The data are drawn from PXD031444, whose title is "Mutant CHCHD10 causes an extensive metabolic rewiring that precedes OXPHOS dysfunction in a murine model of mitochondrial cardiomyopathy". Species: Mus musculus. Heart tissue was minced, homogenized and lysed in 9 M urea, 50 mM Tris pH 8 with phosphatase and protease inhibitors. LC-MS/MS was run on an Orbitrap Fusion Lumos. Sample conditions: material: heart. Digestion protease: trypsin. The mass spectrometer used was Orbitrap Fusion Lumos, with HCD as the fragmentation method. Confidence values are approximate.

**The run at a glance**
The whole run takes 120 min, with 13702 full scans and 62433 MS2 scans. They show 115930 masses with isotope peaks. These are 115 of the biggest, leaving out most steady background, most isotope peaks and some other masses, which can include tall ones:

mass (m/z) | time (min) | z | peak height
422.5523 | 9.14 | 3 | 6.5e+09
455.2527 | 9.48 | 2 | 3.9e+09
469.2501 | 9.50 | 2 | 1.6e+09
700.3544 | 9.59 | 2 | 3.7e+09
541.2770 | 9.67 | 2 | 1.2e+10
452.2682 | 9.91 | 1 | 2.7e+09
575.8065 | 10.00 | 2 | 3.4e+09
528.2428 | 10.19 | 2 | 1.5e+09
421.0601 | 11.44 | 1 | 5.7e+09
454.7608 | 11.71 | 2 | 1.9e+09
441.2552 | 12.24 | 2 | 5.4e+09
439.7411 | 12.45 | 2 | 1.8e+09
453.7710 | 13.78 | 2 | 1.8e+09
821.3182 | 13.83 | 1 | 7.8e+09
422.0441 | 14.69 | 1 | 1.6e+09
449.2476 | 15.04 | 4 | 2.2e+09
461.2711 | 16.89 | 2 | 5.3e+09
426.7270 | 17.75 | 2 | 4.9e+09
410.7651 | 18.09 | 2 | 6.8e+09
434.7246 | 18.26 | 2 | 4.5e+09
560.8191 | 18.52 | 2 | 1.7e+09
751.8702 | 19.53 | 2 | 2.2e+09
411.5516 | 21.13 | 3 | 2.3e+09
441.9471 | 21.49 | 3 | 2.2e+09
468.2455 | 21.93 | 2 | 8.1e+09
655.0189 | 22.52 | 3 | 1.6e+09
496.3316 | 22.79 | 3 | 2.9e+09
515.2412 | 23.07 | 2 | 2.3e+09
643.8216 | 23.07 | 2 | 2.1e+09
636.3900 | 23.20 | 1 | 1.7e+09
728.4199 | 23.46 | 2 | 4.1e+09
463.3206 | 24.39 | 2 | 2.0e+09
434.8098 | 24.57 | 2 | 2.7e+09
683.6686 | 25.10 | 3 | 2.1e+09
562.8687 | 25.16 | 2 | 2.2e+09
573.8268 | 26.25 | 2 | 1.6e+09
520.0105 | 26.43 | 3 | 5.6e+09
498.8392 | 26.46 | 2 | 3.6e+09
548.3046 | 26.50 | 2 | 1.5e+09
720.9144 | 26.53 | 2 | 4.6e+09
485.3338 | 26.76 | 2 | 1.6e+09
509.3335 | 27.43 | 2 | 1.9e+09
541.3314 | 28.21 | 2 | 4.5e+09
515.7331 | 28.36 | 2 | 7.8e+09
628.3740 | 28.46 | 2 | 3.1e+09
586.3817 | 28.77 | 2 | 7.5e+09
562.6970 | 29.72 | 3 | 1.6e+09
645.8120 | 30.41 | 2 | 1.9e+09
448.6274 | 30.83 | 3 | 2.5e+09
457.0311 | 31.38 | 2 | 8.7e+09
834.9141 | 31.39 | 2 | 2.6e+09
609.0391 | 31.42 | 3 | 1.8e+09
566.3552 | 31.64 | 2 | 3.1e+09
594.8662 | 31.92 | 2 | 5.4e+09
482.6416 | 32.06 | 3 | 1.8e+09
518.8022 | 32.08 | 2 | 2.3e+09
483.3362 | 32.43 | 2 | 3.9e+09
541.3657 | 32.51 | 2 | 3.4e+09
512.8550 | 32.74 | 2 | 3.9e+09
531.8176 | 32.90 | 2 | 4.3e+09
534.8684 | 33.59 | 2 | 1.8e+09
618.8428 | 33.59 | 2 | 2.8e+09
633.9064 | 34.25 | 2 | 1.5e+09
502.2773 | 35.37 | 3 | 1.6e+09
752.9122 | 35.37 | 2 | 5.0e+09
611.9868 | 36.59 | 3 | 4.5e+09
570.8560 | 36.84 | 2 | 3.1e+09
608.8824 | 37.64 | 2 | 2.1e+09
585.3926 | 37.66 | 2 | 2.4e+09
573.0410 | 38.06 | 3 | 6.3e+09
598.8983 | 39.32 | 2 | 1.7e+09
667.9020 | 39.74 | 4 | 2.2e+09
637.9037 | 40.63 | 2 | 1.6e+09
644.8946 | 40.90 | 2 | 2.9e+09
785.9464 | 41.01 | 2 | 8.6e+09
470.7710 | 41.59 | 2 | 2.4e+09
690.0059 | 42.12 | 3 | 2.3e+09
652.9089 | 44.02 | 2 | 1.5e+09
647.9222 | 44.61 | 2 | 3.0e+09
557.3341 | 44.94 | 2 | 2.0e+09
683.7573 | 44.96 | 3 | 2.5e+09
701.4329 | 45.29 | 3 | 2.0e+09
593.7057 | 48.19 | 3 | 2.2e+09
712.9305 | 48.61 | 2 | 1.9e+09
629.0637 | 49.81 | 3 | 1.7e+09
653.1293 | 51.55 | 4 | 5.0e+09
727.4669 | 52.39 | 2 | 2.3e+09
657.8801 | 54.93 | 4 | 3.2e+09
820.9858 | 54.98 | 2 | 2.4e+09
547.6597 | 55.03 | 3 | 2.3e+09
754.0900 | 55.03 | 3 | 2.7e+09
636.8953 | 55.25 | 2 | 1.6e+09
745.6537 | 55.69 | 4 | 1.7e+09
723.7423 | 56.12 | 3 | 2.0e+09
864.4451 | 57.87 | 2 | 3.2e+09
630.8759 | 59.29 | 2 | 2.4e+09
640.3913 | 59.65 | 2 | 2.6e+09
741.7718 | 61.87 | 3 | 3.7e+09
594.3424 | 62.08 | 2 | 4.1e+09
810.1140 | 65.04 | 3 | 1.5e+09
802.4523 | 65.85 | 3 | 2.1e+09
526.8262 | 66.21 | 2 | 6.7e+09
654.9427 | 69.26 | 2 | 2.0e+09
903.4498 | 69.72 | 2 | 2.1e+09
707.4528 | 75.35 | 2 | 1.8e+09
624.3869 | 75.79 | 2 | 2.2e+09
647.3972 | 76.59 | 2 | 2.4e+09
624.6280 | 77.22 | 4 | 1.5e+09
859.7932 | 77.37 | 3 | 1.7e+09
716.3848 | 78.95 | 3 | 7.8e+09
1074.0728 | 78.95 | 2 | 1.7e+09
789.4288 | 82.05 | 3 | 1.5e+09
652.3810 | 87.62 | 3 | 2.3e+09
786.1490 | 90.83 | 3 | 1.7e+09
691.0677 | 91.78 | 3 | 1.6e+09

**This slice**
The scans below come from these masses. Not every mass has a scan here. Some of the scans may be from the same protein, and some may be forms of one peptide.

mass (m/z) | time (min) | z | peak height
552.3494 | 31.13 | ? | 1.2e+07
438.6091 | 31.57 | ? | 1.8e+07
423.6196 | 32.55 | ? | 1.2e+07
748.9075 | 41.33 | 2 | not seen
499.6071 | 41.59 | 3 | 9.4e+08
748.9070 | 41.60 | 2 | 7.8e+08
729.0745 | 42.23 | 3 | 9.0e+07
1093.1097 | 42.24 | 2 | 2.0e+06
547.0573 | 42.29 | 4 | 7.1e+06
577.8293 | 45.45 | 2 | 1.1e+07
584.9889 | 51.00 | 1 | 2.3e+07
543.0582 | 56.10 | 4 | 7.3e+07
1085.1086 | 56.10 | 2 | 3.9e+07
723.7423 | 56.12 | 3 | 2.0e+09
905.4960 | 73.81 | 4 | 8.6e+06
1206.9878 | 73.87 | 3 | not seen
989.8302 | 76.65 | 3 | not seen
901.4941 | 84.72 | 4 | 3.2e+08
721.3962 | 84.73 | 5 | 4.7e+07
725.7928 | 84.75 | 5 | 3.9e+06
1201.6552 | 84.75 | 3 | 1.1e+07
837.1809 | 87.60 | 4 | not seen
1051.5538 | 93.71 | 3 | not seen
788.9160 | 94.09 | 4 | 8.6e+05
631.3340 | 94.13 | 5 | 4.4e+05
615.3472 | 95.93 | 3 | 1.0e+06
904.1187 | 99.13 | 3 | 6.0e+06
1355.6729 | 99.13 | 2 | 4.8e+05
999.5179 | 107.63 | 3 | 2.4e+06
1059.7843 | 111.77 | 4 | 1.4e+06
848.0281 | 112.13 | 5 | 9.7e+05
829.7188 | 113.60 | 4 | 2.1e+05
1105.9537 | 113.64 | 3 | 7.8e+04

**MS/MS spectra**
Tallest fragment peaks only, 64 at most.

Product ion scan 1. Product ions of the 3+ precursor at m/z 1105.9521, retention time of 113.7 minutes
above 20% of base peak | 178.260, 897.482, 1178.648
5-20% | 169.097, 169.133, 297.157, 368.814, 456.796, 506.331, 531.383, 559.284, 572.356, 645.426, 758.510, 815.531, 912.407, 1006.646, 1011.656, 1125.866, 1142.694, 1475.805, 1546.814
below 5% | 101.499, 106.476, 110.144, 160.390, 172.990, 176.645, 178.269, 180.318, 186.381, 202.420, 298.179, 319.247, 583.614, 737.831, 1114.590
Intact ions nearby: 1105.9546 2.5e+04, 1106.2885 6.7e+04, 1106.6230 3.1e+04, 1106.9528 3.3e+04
Peptide: (+304.21)-IINLGPVMLISEEQPAQPALPIQPEGTR
Confidence: probable, 90%
Other candidates: none close
What each peak is: [(297.157, "internal-QPA"), (531.383, "b2"), (559.284, "y5"), (645.426, "b3"), (758.510, "b4"), (815.531, "b5"), (897.482, "y8"), (1011.656, "b7"), (1142.694, "b8"), (1178.648, "y11")]

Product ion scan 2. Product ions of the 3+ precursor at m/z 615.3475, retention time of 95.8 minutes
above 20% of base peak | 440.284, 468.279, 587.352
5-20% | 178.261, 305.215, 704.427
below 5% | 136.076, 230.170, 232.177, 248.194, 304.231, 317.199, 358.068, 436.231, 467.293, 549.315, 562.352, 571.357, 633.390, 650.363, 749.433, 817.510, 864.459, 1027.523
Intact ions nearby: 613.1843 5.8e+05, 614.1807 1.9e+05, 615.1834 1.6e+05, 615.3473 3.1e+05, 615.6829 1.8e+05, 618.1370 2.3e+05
Peptide: (+304.21)-GTVAAIYDVTLNFR
Confidence: secure, 99%
Other candidates: none close
What each peak is: [(136.076, "Imm-Y"), (305.215, "cleaved tag"), (436.231, "y3"), (549.315, "y4"), (562.352, "b3"), (633.390, "b4"), (650.363, "y5"), (704.427, "b5"), (749.433, "y6"), (817.510, "b6"), (864.459, "y7"), (1027.523, "y8")]

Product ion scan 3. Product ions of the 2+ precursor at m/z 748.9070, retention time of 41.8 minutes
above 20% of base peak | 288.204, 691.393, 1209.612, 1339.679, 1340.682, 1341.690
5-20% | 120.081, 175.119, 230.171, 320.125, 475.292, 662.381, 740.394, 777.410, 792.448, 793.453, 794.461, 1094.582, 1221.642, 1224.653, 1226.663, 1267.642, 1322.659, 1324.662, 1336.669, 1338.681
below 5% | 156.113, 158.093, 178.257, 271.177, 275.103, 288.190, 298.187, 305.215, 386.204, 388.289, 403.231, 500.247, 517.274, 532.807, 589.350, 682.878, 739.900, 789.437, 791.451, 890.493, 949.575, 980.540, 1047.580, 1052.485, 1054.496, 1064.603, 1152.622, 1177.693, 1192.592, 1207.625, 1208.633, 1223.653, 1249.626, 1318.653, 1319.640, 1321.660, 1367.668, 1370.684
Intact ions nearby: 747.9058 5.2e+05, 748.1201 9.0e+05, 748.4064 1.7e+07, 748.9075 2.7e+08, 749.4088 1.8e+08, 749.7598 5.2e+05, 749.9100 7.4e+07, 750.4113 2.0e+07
Peptide: DGFIDK(+304.21)NDLR
Confidence: secure, 99%
Other candidates: none close
What each peak is: [(120.081, "Imm-F"), (158.093, "y1-17"), (175.119, "y1"), (271.177, "y2-17"), (288.204, "y2"), (305.215, "cleaved tag"), (320.125, "b3"), (386.204, "y3-17"), (403.231, "y3"), (475.292, "y5^2+"), (500.247, "y4-17"), (517.274, "y4"), (532.807, "y6^2+"), (589.350, "y7^2+"), (662.381, "internal-DK(+304.21)N"), (682.878, "y9-17^2+"), (691.393, "y9^2+"), (739.900, "precursor-18^2+"), (740.394, "precursor-17^2+"), (777.410, "internal-DK(+304.21)ND"), (949.575, "y5"), (980.540, "b6"), (1047.580, "y6-17"), (1064.603, "y6"), (1094.582, "b7"), (1177.693, "y7"), (1192.592, "b8-17"), (1209.612, "b8")]

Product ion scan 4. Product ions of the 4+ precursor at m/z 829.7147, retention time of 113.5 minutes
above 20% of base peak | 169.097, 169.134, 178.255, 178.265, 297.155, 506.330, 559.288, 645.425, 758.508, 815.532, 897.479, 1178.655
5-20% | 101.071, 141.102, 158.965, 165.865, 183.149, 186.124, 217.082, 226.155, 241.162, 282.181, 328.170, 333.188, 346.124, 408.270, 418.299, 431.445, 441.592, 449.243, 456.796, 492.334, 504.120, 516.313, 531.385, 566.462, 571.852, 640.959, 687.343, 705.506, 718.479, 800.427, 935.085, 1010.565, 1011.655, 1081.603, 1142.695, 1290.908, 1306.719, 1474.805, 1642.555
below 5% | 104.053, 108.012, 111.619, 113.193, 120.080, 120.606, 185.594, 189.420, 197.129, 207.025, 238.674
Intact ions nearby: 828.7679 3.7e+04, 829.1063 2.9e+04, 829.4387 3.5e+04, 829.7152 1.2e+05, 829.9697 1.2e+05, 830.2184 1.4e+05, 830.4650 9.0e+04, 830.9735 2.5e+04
Same neutral mass as scan 1, in a different charge state and at about the same time. Recurring here: scan 1's b3, b4, b5, b7, b8, y5, y8 and y11.
Peptide: (+304.21)-IINLGPVMLISEEQPAQPALPIQPEGTR
Confidence: secure, 99%
Other candidates: none close
What each peak is: [(101.071, "Imm-Q"), (104.053, "Imm-M"), (141.102, "internal-PA-28"), (169.097, "internal-PA"), (169.134, "internal-PV-28"), (197.129, "internal-PV"), (217.082, "internal-SE"), (282.181, "internal-PAL"), (297.155, "internal-QPA"), (328.170, "internal-PVM"), (333.188, "y3"), (346.124, "internal-SEE"), (418.299, "b1"), (449.243, "y8^2+"), (531.385, "b2"), (559.288, "y5"), (645.425, "b3"), (687.343, "y6"), (758.508, "b4"), (800.427, "y7"), (815.532, "b5"), (897.479, "y8"), (1010.565, "y9"), (1011.655, "b7"), (1081.603, "y10"), (1142.695, "b8"), (1178.655, "y11"), (1306.719, "y12"), (1474.805, "y14")]

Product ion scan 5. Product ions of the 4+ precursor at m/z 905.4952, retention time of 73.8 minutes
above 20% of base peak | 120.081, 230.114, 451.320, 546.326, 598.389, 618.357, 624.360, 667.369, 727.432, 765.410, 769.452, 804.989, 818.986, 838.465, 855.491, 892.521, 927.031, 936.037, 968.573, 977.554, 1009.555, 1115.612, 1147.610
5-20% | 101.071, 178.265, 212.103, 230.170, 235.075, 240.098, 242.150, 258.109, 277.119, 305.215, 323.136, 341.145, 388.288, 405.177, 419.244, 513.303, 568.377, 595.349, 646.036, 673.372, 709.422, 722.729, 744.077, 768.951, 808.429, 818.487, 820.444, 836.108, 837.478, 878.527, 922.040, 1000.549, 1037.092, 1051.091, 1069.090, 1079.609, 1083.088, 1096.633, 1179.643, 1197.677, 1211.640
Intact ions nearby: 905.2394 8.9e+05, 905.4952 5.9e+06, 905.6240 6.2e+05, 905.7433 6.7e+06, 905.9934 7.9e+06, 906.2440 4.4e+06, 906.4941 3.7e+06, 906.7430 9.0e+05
Peptide: (+304.21)-K(+304.21)RIEGGSSNVFSM(+15.99)FEQTQIQEFK(+304.21)
Confidence: secure, 99%
Other candidates: none close
What each peak is: [(101.071, "Imm-Q"), (120.081, "Imm-F"), (212.103, "internal-QT-18"), (230.114, "internal-QT"), (235.075, "internal-SM(+15.99)"), (240.098, "internal-EQ-18"), (242.150, "internal-QI"), (258.109, "internal-EQ"), (277.119, "internal-FE"), (305.215, "cleaved tag"), (405.177, "internal-FEQ"), (419.244, "y4-18^2+"), (451.320, "y1"), (513.303, "b9^3+"), (546.326, "b10^3+"), (568.377, "b4^2+"), (595.349, "b11^3+"), (598.389, "y2"), (624.360, "b12^3+"), (673.372, "b13^3+"), (709.422, "y3-18"), (727.432, "y3"), (765.410, "b15^3+"), (769.452, "b9^2+"), (818.986, "b10^2+"), (837.478, "y4-18"), (838.465, "y4-17"), (855.491, "y4"), (892.521, "b11^2+"), (927.031, "b12-18^2+"), (936.037, "b12^2+"), (968.573, "y5"), (1000.549, "b13-18^2+"), (1009.555, "b13^2+"), (1079.609, "y6-17"), (1083.088, "b14^2+"), (1096.633, "y6"), (1147.610, "b15^2+"), (1197.677, "y7"), (1211.640, "b16^2+")]

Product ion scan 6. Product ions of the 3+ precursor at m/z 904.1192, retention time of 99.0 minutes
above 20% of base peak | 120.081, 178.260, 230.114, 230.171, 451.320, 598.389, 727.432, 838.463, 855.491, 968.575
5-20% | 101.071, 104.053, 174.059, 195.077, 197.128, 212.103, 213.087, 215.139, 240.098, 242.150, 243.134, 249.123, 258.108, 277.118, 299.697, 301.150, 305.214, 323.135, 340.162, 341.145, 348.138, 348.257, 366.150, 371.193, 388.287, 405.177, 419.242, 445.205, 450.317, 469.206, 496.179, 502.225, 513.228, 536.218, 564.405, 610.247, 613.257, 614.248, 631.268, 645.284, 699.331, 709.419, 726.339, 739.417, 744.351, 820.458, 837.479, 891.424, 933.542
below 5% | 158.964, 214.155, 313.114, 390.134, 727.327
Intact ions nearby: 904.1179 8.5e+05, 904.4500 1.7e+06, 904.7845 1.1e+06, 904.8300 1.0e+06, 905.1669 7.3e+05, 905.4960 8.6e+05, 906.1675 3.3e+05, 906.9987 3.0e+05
Relative to scan 5, this peptide measures about 908.62 Da lighter. The peaks in common include scan 5's y1, y2, y3, y4 and y5.
Peptide: IEGGSSNVFSMFEQTQIQEFK(+304.21)
Confidence: probable, 90%
Other candidates: none close
What each peak is: [(101.071, "Imm-Q"), (104.053, "Imm-M"), (120.081, "Imm-F"), (212.103, "internal-QT-18"), (214.155, "internal-QI-28"), (215.139, "a2"), (230.114, "internal-QT"), (240.098, "internal-EQ-18"), (242.150, "internal-QI"), (243.134, "b2"), (249.123, "internal-FE-28"), (258.108, "internal-EQ"), (277.118, "internal-FE"), (299.697, "y2^2+"), (301.150, "internal-SNV"), (305.214, "cleaved tag"), (348.138, "internal-FSM-18"), (366.150, "internal-FSM"), (371.193, "internal-IQE"), (405.177, "internal-FEQ"), (419.242, "y4-18^2+"), (451.320, "y1"), (513.228, "b6-18"), (536.218, "internal-MFEQ"), (598.389, "y2"), (645.284, "b7"), (709.419, "y3-18"), (726.339, "b8-18"), (727.327, "b8-17"), (727.432, "y3"), (744.351, "b8"), (837.479, "y4-18"), (838.463, "y4-17"), (855.491, "y4"), (891.424, "b9"), (968.575, "y5")]

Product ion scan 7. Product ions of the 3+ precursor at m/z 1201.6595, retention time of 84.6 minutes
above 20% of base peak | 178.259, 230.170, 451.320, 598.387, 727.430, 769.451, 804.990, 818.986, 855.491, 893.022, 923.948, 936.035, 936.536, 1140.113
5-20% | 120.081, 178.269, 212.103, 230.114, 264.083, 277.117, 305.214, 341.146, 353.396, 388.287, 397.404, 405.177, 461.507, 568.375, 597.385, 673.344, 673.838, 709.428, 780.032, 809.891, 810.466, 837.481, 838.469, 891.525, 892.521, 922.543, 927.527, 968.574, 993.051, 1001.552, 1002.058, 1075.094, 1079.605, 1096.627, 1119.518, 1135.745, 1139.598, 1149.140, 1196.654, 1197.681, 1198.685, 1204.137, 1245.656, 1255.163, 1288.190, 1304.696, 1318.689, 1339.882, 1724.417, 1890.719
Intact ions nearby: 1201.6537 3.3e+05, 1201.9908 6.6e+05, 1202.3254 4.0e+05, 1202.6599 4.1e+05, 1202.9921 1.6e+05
Compared with scan 5, the neutral mass is about 16.00 Da lighter. Recurring here: that scan's b12^2+, y1, y2, y3, y4, y5, y6 and y7. Shifted by that mass, divided by the ion's charge: scan 5's b13^2+ to 1001.552, b14^2+ to 1075.094.
Peptide: (+304.21)-K(+304.21)RIEGGSSNVFSMFEQTQIQEFK(+304.21)
Confidence: secure, 99%
Other candidates: none close
What each peak is: [(120.081, "Imm-F"), (212.103, "internal-QT-18"), (230.114, "internal-QT"), (277.117, "internal-FE"), (305.214, "cleaved tag"), (405.177, "internal-FEQ"), (451.320, "y1"), (568.375, "b4^2+"), (598.387, "y2"), (709.428, "y3-18"), (727.430, "y3"), (769.451, "b9^2+"), (810.466, "b10-17^2+"), (818.986, "b10^2+"), (837.481, "y4-18"), (838.469, "y4-17"), (855.491, "y4"), (892.521, "b11^2+"), (893.022, "b11^2+ isotope"), (927.527, "b12-17^2+"), (936.035, "b12^2+"), (936.536, "b12^2+ isotope"), (968.574, "y5"), (993.051, "b13-17^2+"), (1001.552, "b13^2+"), (1002.058, "b13^2+ isotope"), (1075.094, "b14^2+"), (1079.605, "y6-17"), (1096.627, "y6"), (1135.745, "b4"), (1197.681, "y7"), (1198.685, "y7 isotope"), (1245.656, "b17-17^2+")]

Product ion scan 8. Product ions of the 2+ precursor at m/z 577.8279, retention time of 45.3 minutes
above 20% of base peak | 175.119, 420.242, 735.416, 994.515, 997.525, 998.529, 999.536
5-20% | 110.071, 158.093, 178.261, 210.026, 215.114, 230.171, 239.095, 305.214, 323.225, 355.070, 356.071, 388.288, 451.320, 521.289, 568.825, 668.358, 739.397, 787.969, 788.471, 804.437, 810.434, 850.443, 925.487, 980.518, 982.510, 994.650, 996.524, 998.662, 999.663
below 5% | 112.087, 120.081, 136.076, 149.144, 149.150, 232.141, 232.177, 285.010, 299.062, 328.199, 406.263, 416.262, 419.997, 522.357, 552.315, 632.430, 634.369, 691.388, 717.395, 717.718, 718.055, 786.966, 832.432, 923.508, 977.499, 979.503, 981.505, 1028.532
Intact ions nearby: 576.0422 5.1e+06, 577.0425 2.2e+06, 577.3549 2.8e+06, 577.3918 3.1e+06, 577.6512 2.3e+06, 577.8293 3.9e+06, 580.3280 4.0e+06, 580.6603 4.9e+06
Peptide: (+304.21)-DTFAALGR
Confidence: secure, 99%
Other candidates: none close
What each peak is: [(112.087, "Imm-R-17"), (120.081, "Imm-F"), (158.093, "y1-17"), (175.119, "y1"), (215.114, "y2-17"), (232.141, "y2"), (305.214, "cleaved tag"), (328.199, "y3-17"), (416.262, "y4"), (420.242, "b1"), (521.289, "b2"), (568.825, "precursor-18^2+"), (634.369, "y6"), (668.358, "b3"), (735.416, "y7"), (739.397, "b4"), (810.434, "b5")]

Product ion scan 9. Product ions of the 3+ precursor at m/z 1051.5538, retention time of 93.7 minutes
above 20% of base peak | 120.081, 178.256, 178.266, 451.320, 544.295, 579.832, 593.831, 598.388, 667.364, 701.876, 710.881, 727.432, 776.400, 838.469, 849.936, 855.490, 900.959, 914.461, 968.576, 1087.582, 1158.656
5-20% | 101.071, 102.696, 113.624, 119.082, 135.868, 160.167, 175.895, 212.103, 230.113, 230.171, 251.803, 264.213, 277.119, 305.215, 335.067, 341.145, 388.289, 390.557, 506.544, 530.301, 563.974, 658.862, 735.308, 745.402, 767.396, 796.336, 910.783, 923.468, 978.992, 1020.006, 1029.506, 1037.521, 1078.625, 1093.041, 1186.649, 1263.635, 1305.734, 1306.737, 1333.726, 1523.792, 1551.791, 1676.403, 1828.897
Peptide: (+304.21)-RIE(-18.01)GGSSNVFSMFEQTQIQEFK(+304.21)
Confidence: uncertain, 45%
Other candidates: (+304.21)-RIEGGSS(-18.01)NVFSMFEQTQIQEFK(+304.21) [outside chance, 20%]; (+304.21)-RIEGGS(-18.01)SNVFSMFEQTQIQEFK(+304.21) [outside chance, 20%]
The site of the modification is ambiguous.
What each peak is, taking the likeliest candidate: [(101.071, "Imm-Q"), (120.081, "Imm-F"), (212.103, "internal-QT-18"), (230.113, "internal-QT"), (277.119, "internal-FE"), (305.215, "cleaved tag"), (451.320, "y1"), (544.295, "b8^2+"), (593.831, "b9^2+"), (598.388, "y2"), (667.364, "b10^2+"), (701.876, "b11-18^2+"), (710.881, "b11^2+"), (727.432, "y3"), (767.396, "b12-18^2+"), (776.400, "b12^2+"), (838.469, "y4-17"), (849.936, "b13^2+"), (855.490, "y4"), (914.461, "b14^2+"), (968.576, "y5"), (1020.006, "b16-18^2+"), (1078.625, "y6-18"), (1087.582, "b8"), (1093.041, "b17^2+"), (1158.656, "a9"), (1186.649, "b9"), (1333.726, "b10"), (1523.792, "a12"), (1551.791, "b12")]

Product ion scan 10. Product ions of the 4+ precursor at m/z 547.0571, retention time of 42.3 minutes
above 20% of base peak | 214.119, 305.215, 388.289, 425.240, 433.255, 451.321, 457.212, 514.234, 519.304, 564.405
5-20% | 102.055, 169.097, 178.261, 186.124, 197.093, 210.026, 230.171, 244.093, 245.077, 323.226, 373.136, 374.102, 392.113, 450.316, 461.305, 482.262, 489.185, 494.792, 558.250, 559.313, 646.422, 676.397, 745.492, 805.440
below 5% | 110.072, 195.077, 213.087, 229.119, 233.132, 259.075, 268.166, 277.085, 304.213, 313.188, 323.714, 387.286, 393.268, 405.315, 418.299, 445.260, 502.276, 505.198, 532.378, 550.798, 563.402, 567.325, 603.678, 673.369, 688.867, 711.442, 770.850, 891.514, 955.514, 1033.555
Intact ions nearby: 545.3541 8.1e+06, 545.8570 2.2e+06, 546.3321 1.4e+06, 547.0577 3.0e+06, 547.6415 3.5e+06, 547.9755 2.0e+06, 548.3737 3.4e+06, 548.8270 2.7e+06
Peptide: VNVK(+304.21)NEEIDEM(+15.99)IK(+304.21)
Confidence: secure, 99%
Other candidates: none close
What each peak is: [(102.055, "Imm-E"), (186.124, "a2"), (197.093, "b2-17"), (214.119, "b2"), (305.215, "cleaved tag"), (313.188, "b3"), (373.136, "internal-NEE"), (374.102, "internal-DEM(+15.99)-18"), (392.113, "internal-DEM(+15.99)"), (451.321, "y1"), (494.792, "b6^2+"), (505.198, "internal-IDEM(+15.99)"), (550.798, "b7-17^2+"), (559.313, "b7^2+"), (564.405, "y2"), (646.422, "internal-NVK(+304.21)"), (673.369, "b9^2+"), (676.397, "internal-K(+304.21)NE"), (711.442, "y3"), (745.492, "b4"), (805.440, "internal-K(+304.21)NEE"), (891.514, "y5-64"), (955.514, "y5")]

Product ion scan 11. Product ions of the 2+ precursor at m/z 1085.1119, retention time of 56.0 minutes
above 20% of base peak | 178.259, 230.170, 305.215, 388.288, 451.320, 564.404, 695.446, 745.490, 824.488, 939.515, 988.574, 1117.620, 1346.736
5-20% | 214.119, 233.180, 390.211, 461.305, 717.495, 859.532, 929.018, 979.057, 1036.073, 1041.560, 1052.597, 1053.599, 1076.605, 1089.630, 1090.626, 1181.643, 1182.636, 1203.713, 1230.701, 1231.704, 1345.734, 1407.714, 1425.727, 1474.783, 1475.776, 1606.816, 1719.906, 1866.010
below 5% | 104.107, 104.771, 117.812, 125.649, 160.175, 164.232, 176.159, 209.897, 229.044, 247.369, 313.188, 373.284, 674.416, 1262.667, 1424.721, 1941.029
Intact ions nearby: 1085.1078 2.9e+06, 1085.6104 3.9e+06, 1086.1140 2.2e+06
Compared with scan 10, this peptide measures about 15.99 Da lighter. The peaks in common include that scan's b2, b3, b4, y1 and y2. Moved by the same mass: that scan's y3 to 695.446, y5 to 939.515.
Peptide: VNVK(+304.21)NEEIDEMIK(+304.21)
Confidence: secure, 99%
Other candidates: none close
What each peak is: [(214.119, "b2"), (305.215, "cleaved tag"), (313.188, "b3"), (451.320, "y1"), (564.404, "y2"), (695.446, "y3"), (717.495, "a4"), (745.490, "b4"), (824.488, "y4"), (859.532, "b5"), (929.018, "y10^2+"), (939.515, "y5"), (988.574, "b6"), (1052.597, "y6"), (1076.605, "precursor-17^2+"), (1089.630, "a7"), (1090.626, "a7 isotope"), (1117.620, "b7"), (1181.643, "y7"), (1182.636, "y7 isotope"), (1230.701, "b8"), (1345.734, "b9"), (1424.721, "y9"), (1474.783, "b10"), (1475.776, "b10 isotope")]

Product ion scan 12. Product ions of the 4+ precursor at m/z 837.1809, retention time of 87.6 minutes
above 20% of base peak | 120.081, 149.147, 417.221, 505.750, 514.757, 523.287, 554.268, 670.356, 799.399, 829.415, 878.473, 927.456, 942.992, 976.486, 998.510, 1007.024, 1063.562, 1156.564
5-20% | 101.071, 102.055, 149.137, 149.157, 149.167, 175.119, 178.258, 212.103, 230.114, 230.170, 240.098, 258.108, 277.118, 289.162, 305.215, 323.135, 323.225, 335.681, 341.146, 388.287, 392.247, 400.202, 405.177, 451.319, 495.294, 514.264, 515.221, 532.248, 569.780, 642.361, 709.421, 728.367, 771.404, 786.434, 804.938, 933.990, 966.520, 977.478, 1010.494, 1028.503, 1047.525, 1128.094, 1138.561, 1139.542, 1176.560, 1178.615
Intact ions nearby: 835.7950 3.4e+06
Peptide: (+304.21)-SMFEQTQIQEFK(+304.21)EAFTIM(+15.99)DQNR
Confidence: probable, 90%
Other candidates: none close
What each peak is: [(101.071, "Imm-Q"), (102.055, "Imm-E"), (120.081, "Imm-F"), (175.119, "y1"), (212.103, "internal-QT-18"), (230.114, "internal-QT"), (240.098, "internal-EQ-18"), (258.108, "internal-EQ"), (277.118, "internal-FE"), (289.162, "y2"), (305.215, "cleaved tag"), (392.247, "b1"), (405.177, "internal-FEQ"), (417.221, "y3"), (495.294, "a2"), (515.221, "y4-17"), (523.287, "b2"), (532.248, "y4"), (642.361, "a3"), (670.356, "b3"), (709.421, "internal-EFK(+304.21)"), (728.367, "y6-64"), (771.404, "a4"), (799.399, "b4"), (829.415, "y7-64"), (927.456, "b5"), (976.486, "y8-64"), (1010.494, "b6-18"), (1028.503, "b6"), (1047.525, "y9-64"), (1138.561, "b7-18"), (1139.542, "b7-17"), (1156.564, "b7"), (1176.560, "y10-64")]

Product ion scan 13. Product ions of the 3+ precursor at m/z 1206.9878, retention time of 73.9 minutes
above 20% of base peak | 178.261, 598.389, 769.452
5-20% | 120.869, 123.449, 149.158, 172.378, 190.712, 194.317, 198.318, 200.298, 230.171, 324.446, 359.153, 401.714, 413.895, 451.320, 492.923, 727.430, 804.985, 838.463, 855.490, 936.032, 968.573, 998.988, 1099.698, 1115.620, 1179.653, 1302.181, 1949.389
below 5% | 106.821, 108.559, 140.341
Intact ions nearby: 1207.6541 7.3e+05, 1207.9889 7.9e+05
Same neutral mass as scan 5, at another charge and at about the same time. The peaks in common include that scan's b9^2+, b12^2+, y1, y2, y3, y4 and y5.
Peptide: (+304.21)-K(+304.21)RIEGGSSNVFSM(+15.99)FEQTQIQEFK(+304.21)
Confidence: probable, 90%
Other candidates: none close
What each peak is: [(451.320, "y1"), (598.389, "y2"), (727.430, "y3"), (769.452, "b9^2+"), (838.463, "y4-17"), (855.490, "y4"), (936.032, "b12^2+"), (968.573, "y5")]

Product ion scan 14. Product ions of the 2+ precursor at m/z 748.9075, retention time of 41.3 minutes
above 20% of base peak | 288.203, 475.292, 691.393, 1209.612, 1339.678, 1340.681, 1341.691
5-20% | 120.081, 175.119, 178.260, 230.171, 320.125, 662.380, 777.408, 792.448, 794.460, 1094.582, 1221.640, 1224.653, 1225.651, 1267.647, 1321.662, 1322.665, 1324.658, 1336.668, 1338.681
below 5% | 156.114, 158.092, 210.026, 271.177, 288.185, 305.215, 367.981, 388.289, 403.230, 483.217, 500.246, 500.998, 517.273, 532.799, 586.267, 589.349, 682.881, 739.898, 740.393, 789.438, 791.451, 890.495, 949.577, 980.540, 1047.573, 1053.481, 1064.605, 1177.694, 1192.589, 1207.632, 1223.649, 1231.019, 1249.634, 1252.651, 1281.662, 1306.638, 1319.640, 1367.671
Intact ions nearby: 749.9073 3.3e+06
The same precursor as scan 3. Recurring here: that scan's y3, y4, y5, y5^2+, y6, y7, y7^2+ and y9^2+.
Peptide: DGFIDK(+304.21)NDLR
Confidence: secure, 99%
Other candidates: none close
What each peak is: [(120.081, "Imm-F"), (158.092, "y1-17"), (175.119, "y1"), (271.177, "y2-17"), (288.203, "y2"), (305.215, "cleaved tag"), (320.125, "b3"), (403.230, "y3"), (475.292, "y5^2+"), (500.246, "y4-17"), (517.273, "y4"), (589.349, "y7^2+"), (662.380, "internal-DK(+304.21)N"), (682.881, "y9-17^2+"), (691.393, "y9^2+"), (739.898, "precursor-18^2+"), (740.393, "precursor-17^2+"), (777.408, "internal-DK(+304.21)ND"), (949.577, "y5"), (980.540, "b6"), (1047.573, "y6-17"), (1064.605, "y6"), (1094.582, "b7"), (1177.694, "y7"), (1192.589, "b8-17"), (1209.612, "b8")]

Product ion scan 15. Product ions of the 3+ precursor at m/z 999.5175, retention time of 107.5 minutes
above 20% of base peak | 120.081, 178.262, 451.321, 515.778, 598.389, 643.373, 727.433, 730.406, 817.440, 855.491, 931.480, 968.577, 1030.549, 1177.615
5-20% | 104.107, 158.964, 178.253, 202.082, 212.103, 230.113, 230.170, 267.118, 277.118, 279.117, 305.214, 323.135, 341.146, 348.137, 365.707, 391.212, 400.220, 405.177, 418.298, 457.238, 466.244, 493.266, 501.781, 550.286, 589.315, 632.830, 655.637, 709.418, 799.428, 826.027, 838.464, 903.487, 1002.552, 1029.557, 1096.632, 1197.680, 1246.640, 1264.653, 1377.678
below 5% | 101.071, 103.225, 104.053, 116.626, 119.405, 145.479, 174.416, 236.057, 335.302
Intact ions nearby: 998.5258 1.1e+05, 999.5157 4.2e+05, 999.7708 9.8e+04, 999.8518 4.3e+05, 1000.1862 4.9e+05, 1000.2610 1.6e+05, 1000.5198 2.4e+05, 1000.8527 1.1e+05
Against scan 6, the neutral mass is about 286.19 Da heavier. Shared peaks include that scan's y1, y2, y3, y4 and y5. Shifted by that mass: scan 6's b7 to 931.480, b8 to 1030.549, b9 to 1177.615.
Peptide: (+304.21)-IE(-18.01)GGSSNVFSMFEQTQIQEFK(+304.21)
Confidence: probable, 85%
Other candidates: none close
What each peak is: [(101.071, "Imm-Q"), (104.053, "Imm-M"), (120.081, "Imm-F"), (202.082, "internal-SN"), (212.103, "internal-QT-18"), (230.113, "internal-QT"), (277.118, "internal-FE"), (279.117, "internal-MF"), (305.214, "cleaved tag"), (405.177, "internal-FEQ"), (418.298, "b1"), (451.321, "y1"), (598.389, "y2"), (643.373, "b4"), (709.418, "y3-18"), (727.433, "y3"), (730.406, "b5"), (799.428, "b6-18"), (817.440, "b6"), (838.464, "y4-17"), (855.491, "y4"), (903.487, "a7"), (931.480, "b7"), (968.577, "y5"), (1002.552, "a8"), (1030.549, "b8"), (1096.632, "y6"), (1177.615, "b9"), (1197.680, "y7"), (1246.640, "b10-18"), (1264.653, "b10"), (1377.678, "b11-18")]

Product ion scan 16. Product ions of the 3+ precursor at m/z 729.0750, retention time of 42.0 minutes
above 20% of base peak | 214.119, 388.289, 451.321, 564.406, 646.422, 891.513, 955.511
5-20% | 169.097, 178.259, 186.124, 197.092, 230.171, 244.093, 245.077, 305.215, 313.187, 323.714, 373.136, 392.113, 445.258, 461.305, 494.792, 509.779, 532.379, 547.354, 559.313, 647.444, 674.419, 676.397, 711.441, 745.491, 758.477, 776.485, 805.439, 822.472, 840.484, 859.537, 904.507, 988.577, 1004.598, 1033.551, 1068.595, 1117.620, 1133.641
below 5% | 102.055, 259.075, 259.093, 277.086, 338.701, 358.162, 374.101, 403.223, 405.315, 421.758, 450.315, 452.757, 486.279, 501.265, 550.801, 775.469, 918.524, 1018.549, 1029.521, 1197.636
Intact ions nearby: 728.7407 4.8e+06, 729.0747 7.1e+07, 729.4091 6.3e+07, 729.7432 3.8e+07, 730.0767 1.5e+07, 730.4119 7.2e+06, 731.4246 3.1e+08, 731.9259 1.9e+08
The same neutral mass as scan 10, in a different charge state and at about the same time. Shared peaks include that scan's b3, b4, b6^2+, b7^2+, y1, y2, y3 and y5.
Peptide: VNVK(+304.21)NEEIDEM(+15.99)IK(+304.21)
Confidence: secure, 99%
Other candidates: none close
What each peak is: [(102.055, "Imm-E"), (186.124, "a2"), (197.092, "b2-17"), (214.119, "b2"), (244.093, "internal-NE"), (245.077, "internal-DE"), (259.075, "internal-EM(+15.99)-18"), (259.093, "internal-EE"), (277.086, "internal-EM(+15.99)"), (305.215, "cleaved tag"), (313.187, "b3"), (358.162, "internal-EID"), (373.136, "internal-NEE"), (374.101, "internal-DEM(+15.99)-18"), (392.113, "internal-DEM(+15.99)"), (421.758, "b5-17^2+"), (451.321, "y1"), (486.279, "b6-17^2+"), (494.792, "b6^2+"), (532.379, "internal-VK(+304.21)"), (547.354, "internal-K(+304.21)N"), (550.801, "b7-17^2+"), (559.313, "b7^2+"), (564.406, "y2"), (646.422, "internal-NVK(+304.21)"), (647.444, "y3-64"), (676.397, "internal-K(+304.21)NE"), (711.441, "y3"), (745.491, "b4"), (775.469, "internal-VK(+304.21)NE"), (776.485, "y4-64"), (805.439, "internal-K(+304.21)NEE"), (822.472, "y4-18"), (840.484, "y4"), (859.537, "b5"), (891.513, "y5-64"), (955.511, "y5"), (988.577, "b6"), (1004.598, "y6-64"), (1068.595, "y6"), (1117.620, "b7"), (1133.641, "y7-64"), (1197.636, "y7")]

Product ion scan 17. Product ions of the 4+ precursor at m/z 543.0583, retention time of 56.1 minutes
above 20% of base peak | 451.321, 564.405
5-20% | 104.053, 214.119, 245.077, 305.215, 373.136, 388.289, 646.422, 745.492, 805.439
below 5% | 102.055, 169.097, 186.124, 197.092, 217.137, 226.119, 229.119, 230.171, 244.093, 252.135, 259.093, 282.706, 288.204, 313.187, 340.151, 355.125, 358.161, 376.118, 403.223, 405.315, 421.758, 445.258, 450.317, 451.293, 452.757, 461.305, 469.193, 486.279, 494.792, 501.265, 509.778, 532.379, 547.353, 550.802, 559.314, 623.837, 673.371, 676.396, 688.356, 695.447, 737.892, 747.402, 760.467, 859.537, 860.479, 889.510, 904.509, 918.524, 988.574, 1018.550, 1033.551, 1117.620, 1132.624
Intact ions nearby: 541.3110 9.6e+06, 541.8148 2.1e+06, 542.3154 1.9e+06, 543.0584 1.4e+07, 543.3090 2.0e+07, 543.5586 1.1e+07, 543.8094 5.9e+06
The same neutral mass as scan 11, at another charge and at about the same time. Recurring here: that scan's b3, b4, b5, b6, b7, y1, y2 and y3.
Peptide: VNVK(+304.21)NEEIDEMIK(+304.21)
Confidence: secure, 99%
Other candidates: none close
What each peak is: [(102.055, "Imm-E"), (104.053, "Imm-M"), (186.124, "a2"), (197.092, "b2-17"), (214.119, "b2"), (229.119, "internal-ID"), (244.093, "internal-NE"), (245.077, "internal-DE"), (259.093, "internal-EE"), (282.706, "y2^2+"), (305.215, "cleaved tag"), (313.187, "b3"), (340.151, "internal-EID-18"), (355.125, "internal-NEE-18"), (358.161, "internal-EID"), (373.136, "internal-NEE"), (376.118, "internal-DEM"), (421.758, "b5-17^2+"), (451.321, "y1"), (486.279, "b6-17^2+"), (494.792, "b6^2+"), (532.379, "internal-VK(+304.21)"), (547.353, "internal-K(+304.21)N"), (550.802, "b7-17^2+"), (559.314, "b7^2+"), (564.405, "y2"), (646.422, "internal-NVK(+304.21)"), (673.371, "b9^2+"), (676.396, "internal-K(+304.21)NE"), (695.447, "y3"), (737.892, "b10^2+"), (745.492, "b4"), (760.467, "internal-NVK(+304.21)N"), (805.439, "internal-K(+304.21)NEE"), (859.537, "b5"), (988.574, "b6"), (1117.620, "b7")]

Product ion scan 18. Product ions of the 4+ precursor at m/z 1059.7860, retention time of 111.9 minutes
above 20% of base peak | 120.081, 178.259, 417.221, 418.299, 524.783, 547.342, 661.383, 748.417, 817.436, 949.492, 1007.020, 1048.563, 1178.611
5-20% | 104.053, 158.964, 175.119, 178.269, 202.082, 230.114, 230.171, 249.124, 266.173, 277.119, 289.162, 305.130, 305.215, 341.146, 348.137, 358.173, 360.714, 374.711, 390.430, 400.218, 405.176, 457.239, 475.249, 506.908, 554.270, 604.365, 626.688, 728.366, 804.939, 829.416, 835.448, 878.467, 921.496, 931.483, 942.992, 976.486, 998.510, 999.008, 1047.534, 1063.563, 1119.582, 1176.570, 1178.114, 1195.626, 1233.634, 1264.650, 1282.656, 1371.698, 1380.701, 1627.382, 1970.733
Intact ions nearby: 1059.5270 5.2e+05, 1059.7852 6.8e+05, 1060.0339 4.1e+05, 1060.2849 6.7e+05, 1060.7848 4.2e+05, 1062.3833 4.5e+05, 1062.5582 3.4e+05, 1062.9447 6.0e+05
Against scan 12, this peptide measures about 890.42 Da heavier. The peaks in common include that scan's y1, y2 and y3. Shifted by that mass: scan 12's b1 to 1282.656 (b10 here).
Peptide: (+304.21)-IEGGSSNVFSMFEQTQIQEFK(+304.21)EAFTIM(+15.99)DQNR
Confidence: favoured, 65%
Other candidates: (+304.21)-IEGGSSNVFSM(+15.99)FEQTQIQEFK(+304.21)EAFTIMDQNR [outside chance, 20%]
The site of the modification is ambiguous.
What each peak is, taking the likeliest candidate: [(104.053, "Imm-M"), (120.081, "Imm-F"), (175.119, "y1"), (202.082, "internal-SN"), (230.114, "internal-QT"), (249.124, "internal-FT"), (277.119, "internal-FE"), (289.162, "y2"), (305.215, "cleaved tag"), (358.173, "internal-QTQ"), (405.176, "internal-FEQ"), (417.221, "y3"), (418.299, "b1"), (547.342, "b2"), (604.365, "b3"), (661.383, "b4"), (728.366, "y6-64"), (748.417, "b5"), (817.436, "b6-18"), (829.416, "y7-64"), (835.448, "b6"), (921.496, "a7"), (931.483, "b7-18"), (949.492, "b7"), (976.486, "y8-64"), (1048.563, "b8"), (1176.570, "y10-64"), (1178.611, "b9-17"), (1195.626, "b9"), (1264.650, "b10-18"), (1282.656, "b10")]

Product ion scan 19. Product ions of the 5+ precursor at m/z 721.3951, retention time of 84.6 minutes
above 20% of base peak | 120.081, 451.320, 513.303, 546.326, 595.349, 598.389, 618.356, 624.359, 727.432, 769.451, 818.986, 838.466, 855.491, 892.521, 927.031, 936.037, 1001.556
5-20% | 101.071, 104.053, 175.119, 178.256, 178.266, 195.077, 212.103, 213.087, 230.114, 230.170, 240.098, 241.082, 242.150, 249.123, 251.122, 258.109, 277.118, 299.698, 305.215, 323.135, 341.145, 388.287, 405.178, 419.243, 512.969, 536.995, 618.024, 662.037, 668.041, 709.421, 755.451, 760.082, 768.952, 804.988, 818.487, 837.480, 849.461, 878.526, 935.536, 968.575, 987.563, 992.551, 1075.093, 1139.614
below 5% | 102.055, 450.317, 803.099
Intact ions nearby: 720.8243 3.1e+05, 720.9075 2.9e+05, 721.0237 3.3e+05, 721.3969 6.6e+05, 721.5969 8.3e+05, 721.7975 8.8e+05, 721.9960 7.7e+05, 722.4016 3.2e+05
Same neutral mass as scan 7, in a different charge state and at about the same time. The peaks in common include that scan's b12^2+, b13^2+, b14^2+, y1, y2, y3, y4 and y5.
Peptide: (+304.21)-K(+304.21)RIEGGSSNVFSMFEQTQIQEFK(+304.21)
Confidence: secure, 99%
Other candidates: none close
What each peak is: [(101.071, "Imm-Q"), (102.055, "Imm-E"), (104.053, "Imm-M"), (120.081, "Imm-F"), (212.103, "internal-QT-18"), (230.114, "internal-QT"), (240.098, "internal-EQ-18"), (242.150, "internal-QI"), (249.123, "internal-FE-28"), (258.109, "internal-EQ"), (277.118, "internal-FE"), (299.698, "y2^2+"), (305.215, "cleaved tag"), (405.178, "internal-FEQ"), (419.243, "y4-18^2+"), (451.320, "y1"), (513.303, "b9^3+"), (546.326, "b10^3+"), (595.349, "b11^3+"), (598.389, "y2"), (624.359, "b12^3+"), (668.041, "b13^3+"), (709.421, "y3-18"), (727.432, "y3"), (760.082, "b15^3+"), (769.451, "b9^2+"), (818.986, "b10^2+"), (837.480, "y4-18"), (838.466, "y4-17"), (855.491, "y4"), (892.521, "b11^2+"), (927.031, "b12-18^2+"), (936.037, "b12^2+"), (968.575, "y5"), (992.551, "b13-18^2+"), (1001.556, "b13^2+"), (1075.093, "b14^2+"), (1139.614, "b15^2+")]

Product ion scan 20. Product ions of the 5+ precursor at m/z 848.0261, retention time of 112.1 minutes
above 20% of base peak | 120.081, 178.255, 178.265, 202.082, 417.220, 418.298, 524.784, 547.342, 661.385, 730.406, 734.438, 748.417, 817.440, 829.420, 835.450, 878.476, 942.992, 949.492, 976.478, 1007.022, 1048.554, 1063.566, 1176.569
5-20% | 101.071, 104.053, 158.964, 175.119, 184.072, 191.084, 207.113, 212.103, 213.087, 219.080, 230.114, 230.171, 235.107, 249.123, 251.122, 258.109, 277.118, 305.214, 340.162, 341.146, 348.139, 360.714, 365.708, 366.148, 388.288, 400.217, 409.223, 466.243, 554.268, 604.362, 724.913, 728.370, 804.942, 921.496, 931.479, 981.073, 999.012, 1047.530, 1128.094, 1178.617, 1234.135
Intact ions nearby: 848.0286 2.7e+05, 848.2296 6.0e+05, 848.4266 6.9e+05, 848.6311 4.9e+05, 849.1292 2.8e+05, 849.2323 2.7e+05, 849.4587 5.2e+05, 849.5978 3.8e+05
Peptide: (+304.21)-IEGGSSNVFSMFEQTQIQEFK(+304.21)EAFTIM(+15.99)DQNR
Confidence: uncertain, 60%
Other candidates: (+304.21)-IEGGSSNVFSM(+15.99)FEQTQIQEFK(+304.21)EAFTIMDQNR [outside chance, 25%]
The site of the modification is ambiguous.
What each peak is, taking the likeliest candidate: [(101.071, "Imm-Q"), (104.053, "Imm-M"), (120.081, "Imm-F"), (175.119, "y1"), (184.072, "internal-SN-18"), (191.084, "internal-SM-28"), (202.082, "internal-SN"), (207.113, "internal-FS-28"), (212.103, "internal-QT-18"), (219.080, "internal-SM"), (230.114, "internal-QT"), (235.107, "internal-FS"), (249.123, "internal-FT"), (258.109, "internal-EQ"), (277.118, "internal-FE"), (305.214, "cleaved tag"), (348.139, "internal-FSM-18"), (366.148, "internal-FSM"), (417.220, "y3"), (418.298, "b1"), (547.342, "b2"), (604.362, "b3"), (661.385, "b4"), (728.370, "y6-64"), (730.406, "b5-18"), (748.417, "b5"), (817.440, "b6-18"), (829.420, "y7-64"), (835.450, "b6"), (921.496, "a7"), (931.479, "b7-18"), (949.492, "b7"), (1048.554, "b8"), (1176.569, "y10-64")]

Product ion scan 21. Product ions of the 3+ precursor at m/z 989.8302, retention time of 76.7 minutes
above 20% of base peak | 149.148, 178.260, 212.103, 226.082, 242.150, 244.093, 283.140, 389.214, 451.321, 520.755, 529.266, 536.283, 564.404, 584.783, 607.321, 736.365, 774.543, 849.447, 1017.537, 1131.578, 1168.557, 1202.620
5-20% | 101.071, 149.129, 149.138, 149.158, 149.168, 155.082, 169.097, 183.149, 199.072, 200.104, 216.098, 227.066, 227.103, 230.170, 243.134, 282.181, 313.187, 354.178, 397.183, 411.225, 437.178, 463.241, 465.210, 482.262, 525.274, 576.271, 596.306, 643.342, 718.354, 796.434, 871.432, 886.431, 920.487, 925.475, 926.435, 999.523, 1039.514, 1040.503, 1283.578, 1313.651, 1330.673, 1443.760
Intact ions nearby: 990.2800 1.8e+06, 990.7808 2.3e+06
Peptide: unidentified

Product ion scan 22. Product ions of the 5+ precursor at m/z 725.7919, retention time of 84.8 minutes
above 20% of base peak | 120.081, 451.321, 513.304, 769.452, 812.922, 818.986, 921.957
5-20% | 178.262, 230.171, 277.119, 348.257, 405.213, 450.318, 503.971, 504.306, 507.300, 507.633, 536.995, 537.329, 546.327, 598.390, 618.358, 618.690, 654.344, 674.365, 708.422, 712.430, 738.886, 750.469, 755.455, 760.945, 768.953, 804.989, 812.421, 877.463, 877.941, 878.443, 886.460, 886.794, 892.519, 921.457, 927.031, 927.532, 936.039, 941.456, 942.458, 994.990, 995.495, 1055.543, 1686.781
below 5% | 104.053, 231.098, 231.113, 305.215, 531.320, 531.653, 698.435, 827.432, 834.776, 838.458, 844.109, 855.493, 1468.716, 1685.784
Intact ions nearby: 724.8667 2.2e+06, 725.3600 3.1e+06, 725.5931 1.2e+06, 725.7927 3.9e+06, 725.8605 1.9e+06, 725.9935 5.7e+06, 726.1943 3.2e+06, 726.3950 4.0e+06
Peptide: unassigned

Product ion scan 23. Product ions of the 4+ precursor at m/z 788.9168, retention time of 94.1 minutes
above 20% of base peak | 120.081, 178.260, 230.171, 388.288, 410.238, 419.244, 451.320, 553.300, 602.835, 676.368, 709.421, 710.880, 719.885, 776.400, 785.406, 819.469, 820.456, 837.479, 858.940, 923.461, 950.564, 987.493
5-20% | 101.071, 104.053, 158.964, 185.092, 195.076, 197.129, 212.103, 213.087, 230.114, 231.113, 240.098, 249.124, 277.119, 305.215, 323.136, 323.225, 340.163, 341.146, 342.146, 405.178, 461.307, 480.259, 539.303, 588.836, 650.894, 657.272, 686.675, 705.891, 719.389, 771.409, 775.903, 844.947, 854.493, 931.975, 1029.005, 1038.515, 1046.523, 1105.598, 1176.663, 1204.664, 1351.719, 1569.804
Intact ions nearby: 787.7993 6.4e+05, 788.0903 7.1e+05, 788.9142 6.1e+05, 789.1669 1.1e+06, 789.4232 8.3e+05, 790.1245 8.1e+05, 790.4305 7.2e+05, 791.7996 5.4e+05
Peptide: (+304.21)-RIEGGSSNVFSMFEQTQIQE(-18.01)FK(+304.21)
Confidence: probable, 85%
Other candidates: none close
What each peak is: [(101.071, "Imm-Q"), (104.053, "Imm-M"), (120.081, "Imm-F"), (212.103, "internal-QE(-18.01)-28"), (230.114, "internal-QT"), (240.098, "internal-QE(-18.01)"), (249.124, "internal-FE-28"), (277.119, "internal-FE"), (305.215, "cleaved tag"), (405.178, "internal-FEQ"), (410.238, "y4-18^2+"), (419.244, "y4^2+"), (451.320, "y1"), (553.300, "b8^2+"), (602.835, "b9^2+"), (676.368, "b10^2+"), (709.421, "y3"), (710.880, "b11-18^2+"), (719.885, "b11^2+"), (776.400, "b12-18^2+"), (785.406, "b12^2+"), (819.469, "y4-18"), (820.456, "y4-17"), (837.479, "y4"), (858.940, "b13^2+"), (923.461, "b14^2+"), (950.564, "y5"), (987.493, "b15^2+"), (1029.005, "b16-18^2+"), (1105.598, "b8"), (1176.663, "a9"), (1204.664, "b9"), (1351.719, "b10"), (1569.804, "b12")]

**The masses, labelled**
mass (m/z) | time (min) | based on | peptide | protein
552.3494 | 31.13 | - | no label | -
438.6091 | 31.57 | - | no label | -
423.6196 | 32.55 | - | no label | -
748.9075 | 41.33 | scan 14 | DGFIDK(+304.21)NDLR | Myl2
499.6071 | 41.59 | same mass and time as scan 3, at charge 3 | DGFIDK(+304.21)NDLR | Myl2
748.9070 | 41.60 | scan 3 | DGFIDK(+304.21)NDLR | Myl2
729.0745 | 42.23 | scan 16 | VNVK(+304.21)NEEIDEM(+15.99)IK(+304.21) | Myl2
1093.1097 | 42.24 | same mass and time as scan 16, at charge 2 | VNVK(+304.21)NEEIDEM(+15.99)IK(+304.21) | Myl2
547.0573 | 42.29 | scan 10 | VNVK(+304.21)NEEIDEM(+15.99)IK(+304.21) | Myl2
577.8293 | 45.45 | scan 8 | (+304.21)-DTFAALGR | Myl2 (or a close relative)
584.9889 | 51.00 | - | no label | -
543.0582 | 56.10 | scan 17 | VNVK(+304.21)NEEIDEMIK(+304.21) | Myl2
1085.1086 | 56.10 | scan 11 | VNVK(+304.21)NEEIDEMIK(+304.21) | Myl2
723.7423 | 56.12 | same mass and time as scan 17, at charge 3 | VNVK(+304.21)NEEIDEMIK(+304.21) | Myl2
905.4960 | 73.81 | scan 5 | (+304.21)-K(+304.21)RIEGGSSNVFSM(+15.99)FEQTQIQEFK(+304.21) | Myl2
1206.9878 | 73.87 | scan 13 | (+304.21)-K(+304.21)RIEGGSSNVFSM(+15.99)FEQTQIQEFK(+304.21) | Myl2
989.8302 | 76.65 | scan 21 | no label | -
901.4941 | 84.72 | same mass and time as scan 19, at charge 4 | (+304.21)-K(+304.21)RIEGGSSNVFSMFEQTQIQEFK(+304.21) | Myl2
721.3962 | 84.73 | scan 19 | (+304.21)-K(+304.21)RIEGGSSNVFSMFEQTQIQEFK(+304.21) | Myl2
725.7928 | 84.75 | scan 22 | no label | -
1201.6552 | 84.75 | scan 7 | (+304.21)-K(+304.21)RIEGGSSNVFSMFEQTQIQEFK(+304.21) | Myl2
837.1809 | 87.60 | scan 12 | (+304.21)-SMFEQTQIQEFK(+304.21)EAFTIM(+15.99)DQNR | Myl2
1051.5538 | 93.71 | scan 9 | (+304.21)-RIE(-18.01)GGSSNVFSMFEQTQIQEFK(+304.21) (site uncertain) | Myl2
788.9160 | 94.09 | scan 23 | (+304.21)-RIEGGSSNVFSMFEQTQIQE(-18.01)FK(+304.21) | Myl2
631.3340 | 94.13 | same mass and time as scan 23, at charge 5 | (+304.21)-RIEGGSSNVFSMFEQTQIQE(-18.01)FK(+304.21) | Myl2
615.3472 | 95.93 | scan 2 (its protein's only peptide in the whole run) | (+304.21)-GTVAAIYDVTLNFR | Agpat3 (rests on one peptide)
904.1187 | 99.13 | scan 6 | IEGGSSNVFSMFEQTQIQEFK(+304.21) | Myl2
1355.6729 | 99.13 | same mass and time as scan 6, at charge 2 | IEGGSSNVFSMFEQTQIQEFK(+304.21) | Myl2
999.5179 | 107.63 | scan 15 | (+304.21)-IE(-18.01)GGSSNVFSMFEQTQIQEFK(+304.21) | Myl2
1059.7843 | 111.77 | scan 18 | (+304.21)-IEGGSSNVFSMFEQTQIQEFK(+304.21)EAFTIM(+15.99)DQNR (site uncertain) | Myl2
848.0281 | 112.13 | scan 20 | (+304.21)-IEGGSSNVFSMFEQTQIQEFK(+304.21)EAFTIM(+15.99)DQNR (site uncertain) | Myl2
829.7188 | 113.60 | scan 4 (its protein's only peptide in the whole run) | (+304.21)-IINLGPVMLISEEQPAQPALPIQPEGTR | Pip4p2 (rests on one peptide)
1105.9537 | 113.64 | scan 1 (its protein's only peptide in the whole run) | (+304.21)-IINLGPVMLISEEQPAQPALPIQPEGTR | Pip4p2 (rests on one peptide)

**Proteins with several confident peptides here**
- Scans 3, 5, 6, 7, 8, 9, 10, 11, 12, 13, 14, 15, 16, 17, 18, 19, 20 and 23: 8 peptides of Myosin regulatory light chain 2, ventricular/cardiac muscle isoform (Myl2, P51667). These scans cover residues 8-71 of its 166 residues. 1 of the peptides could also come from a close relative.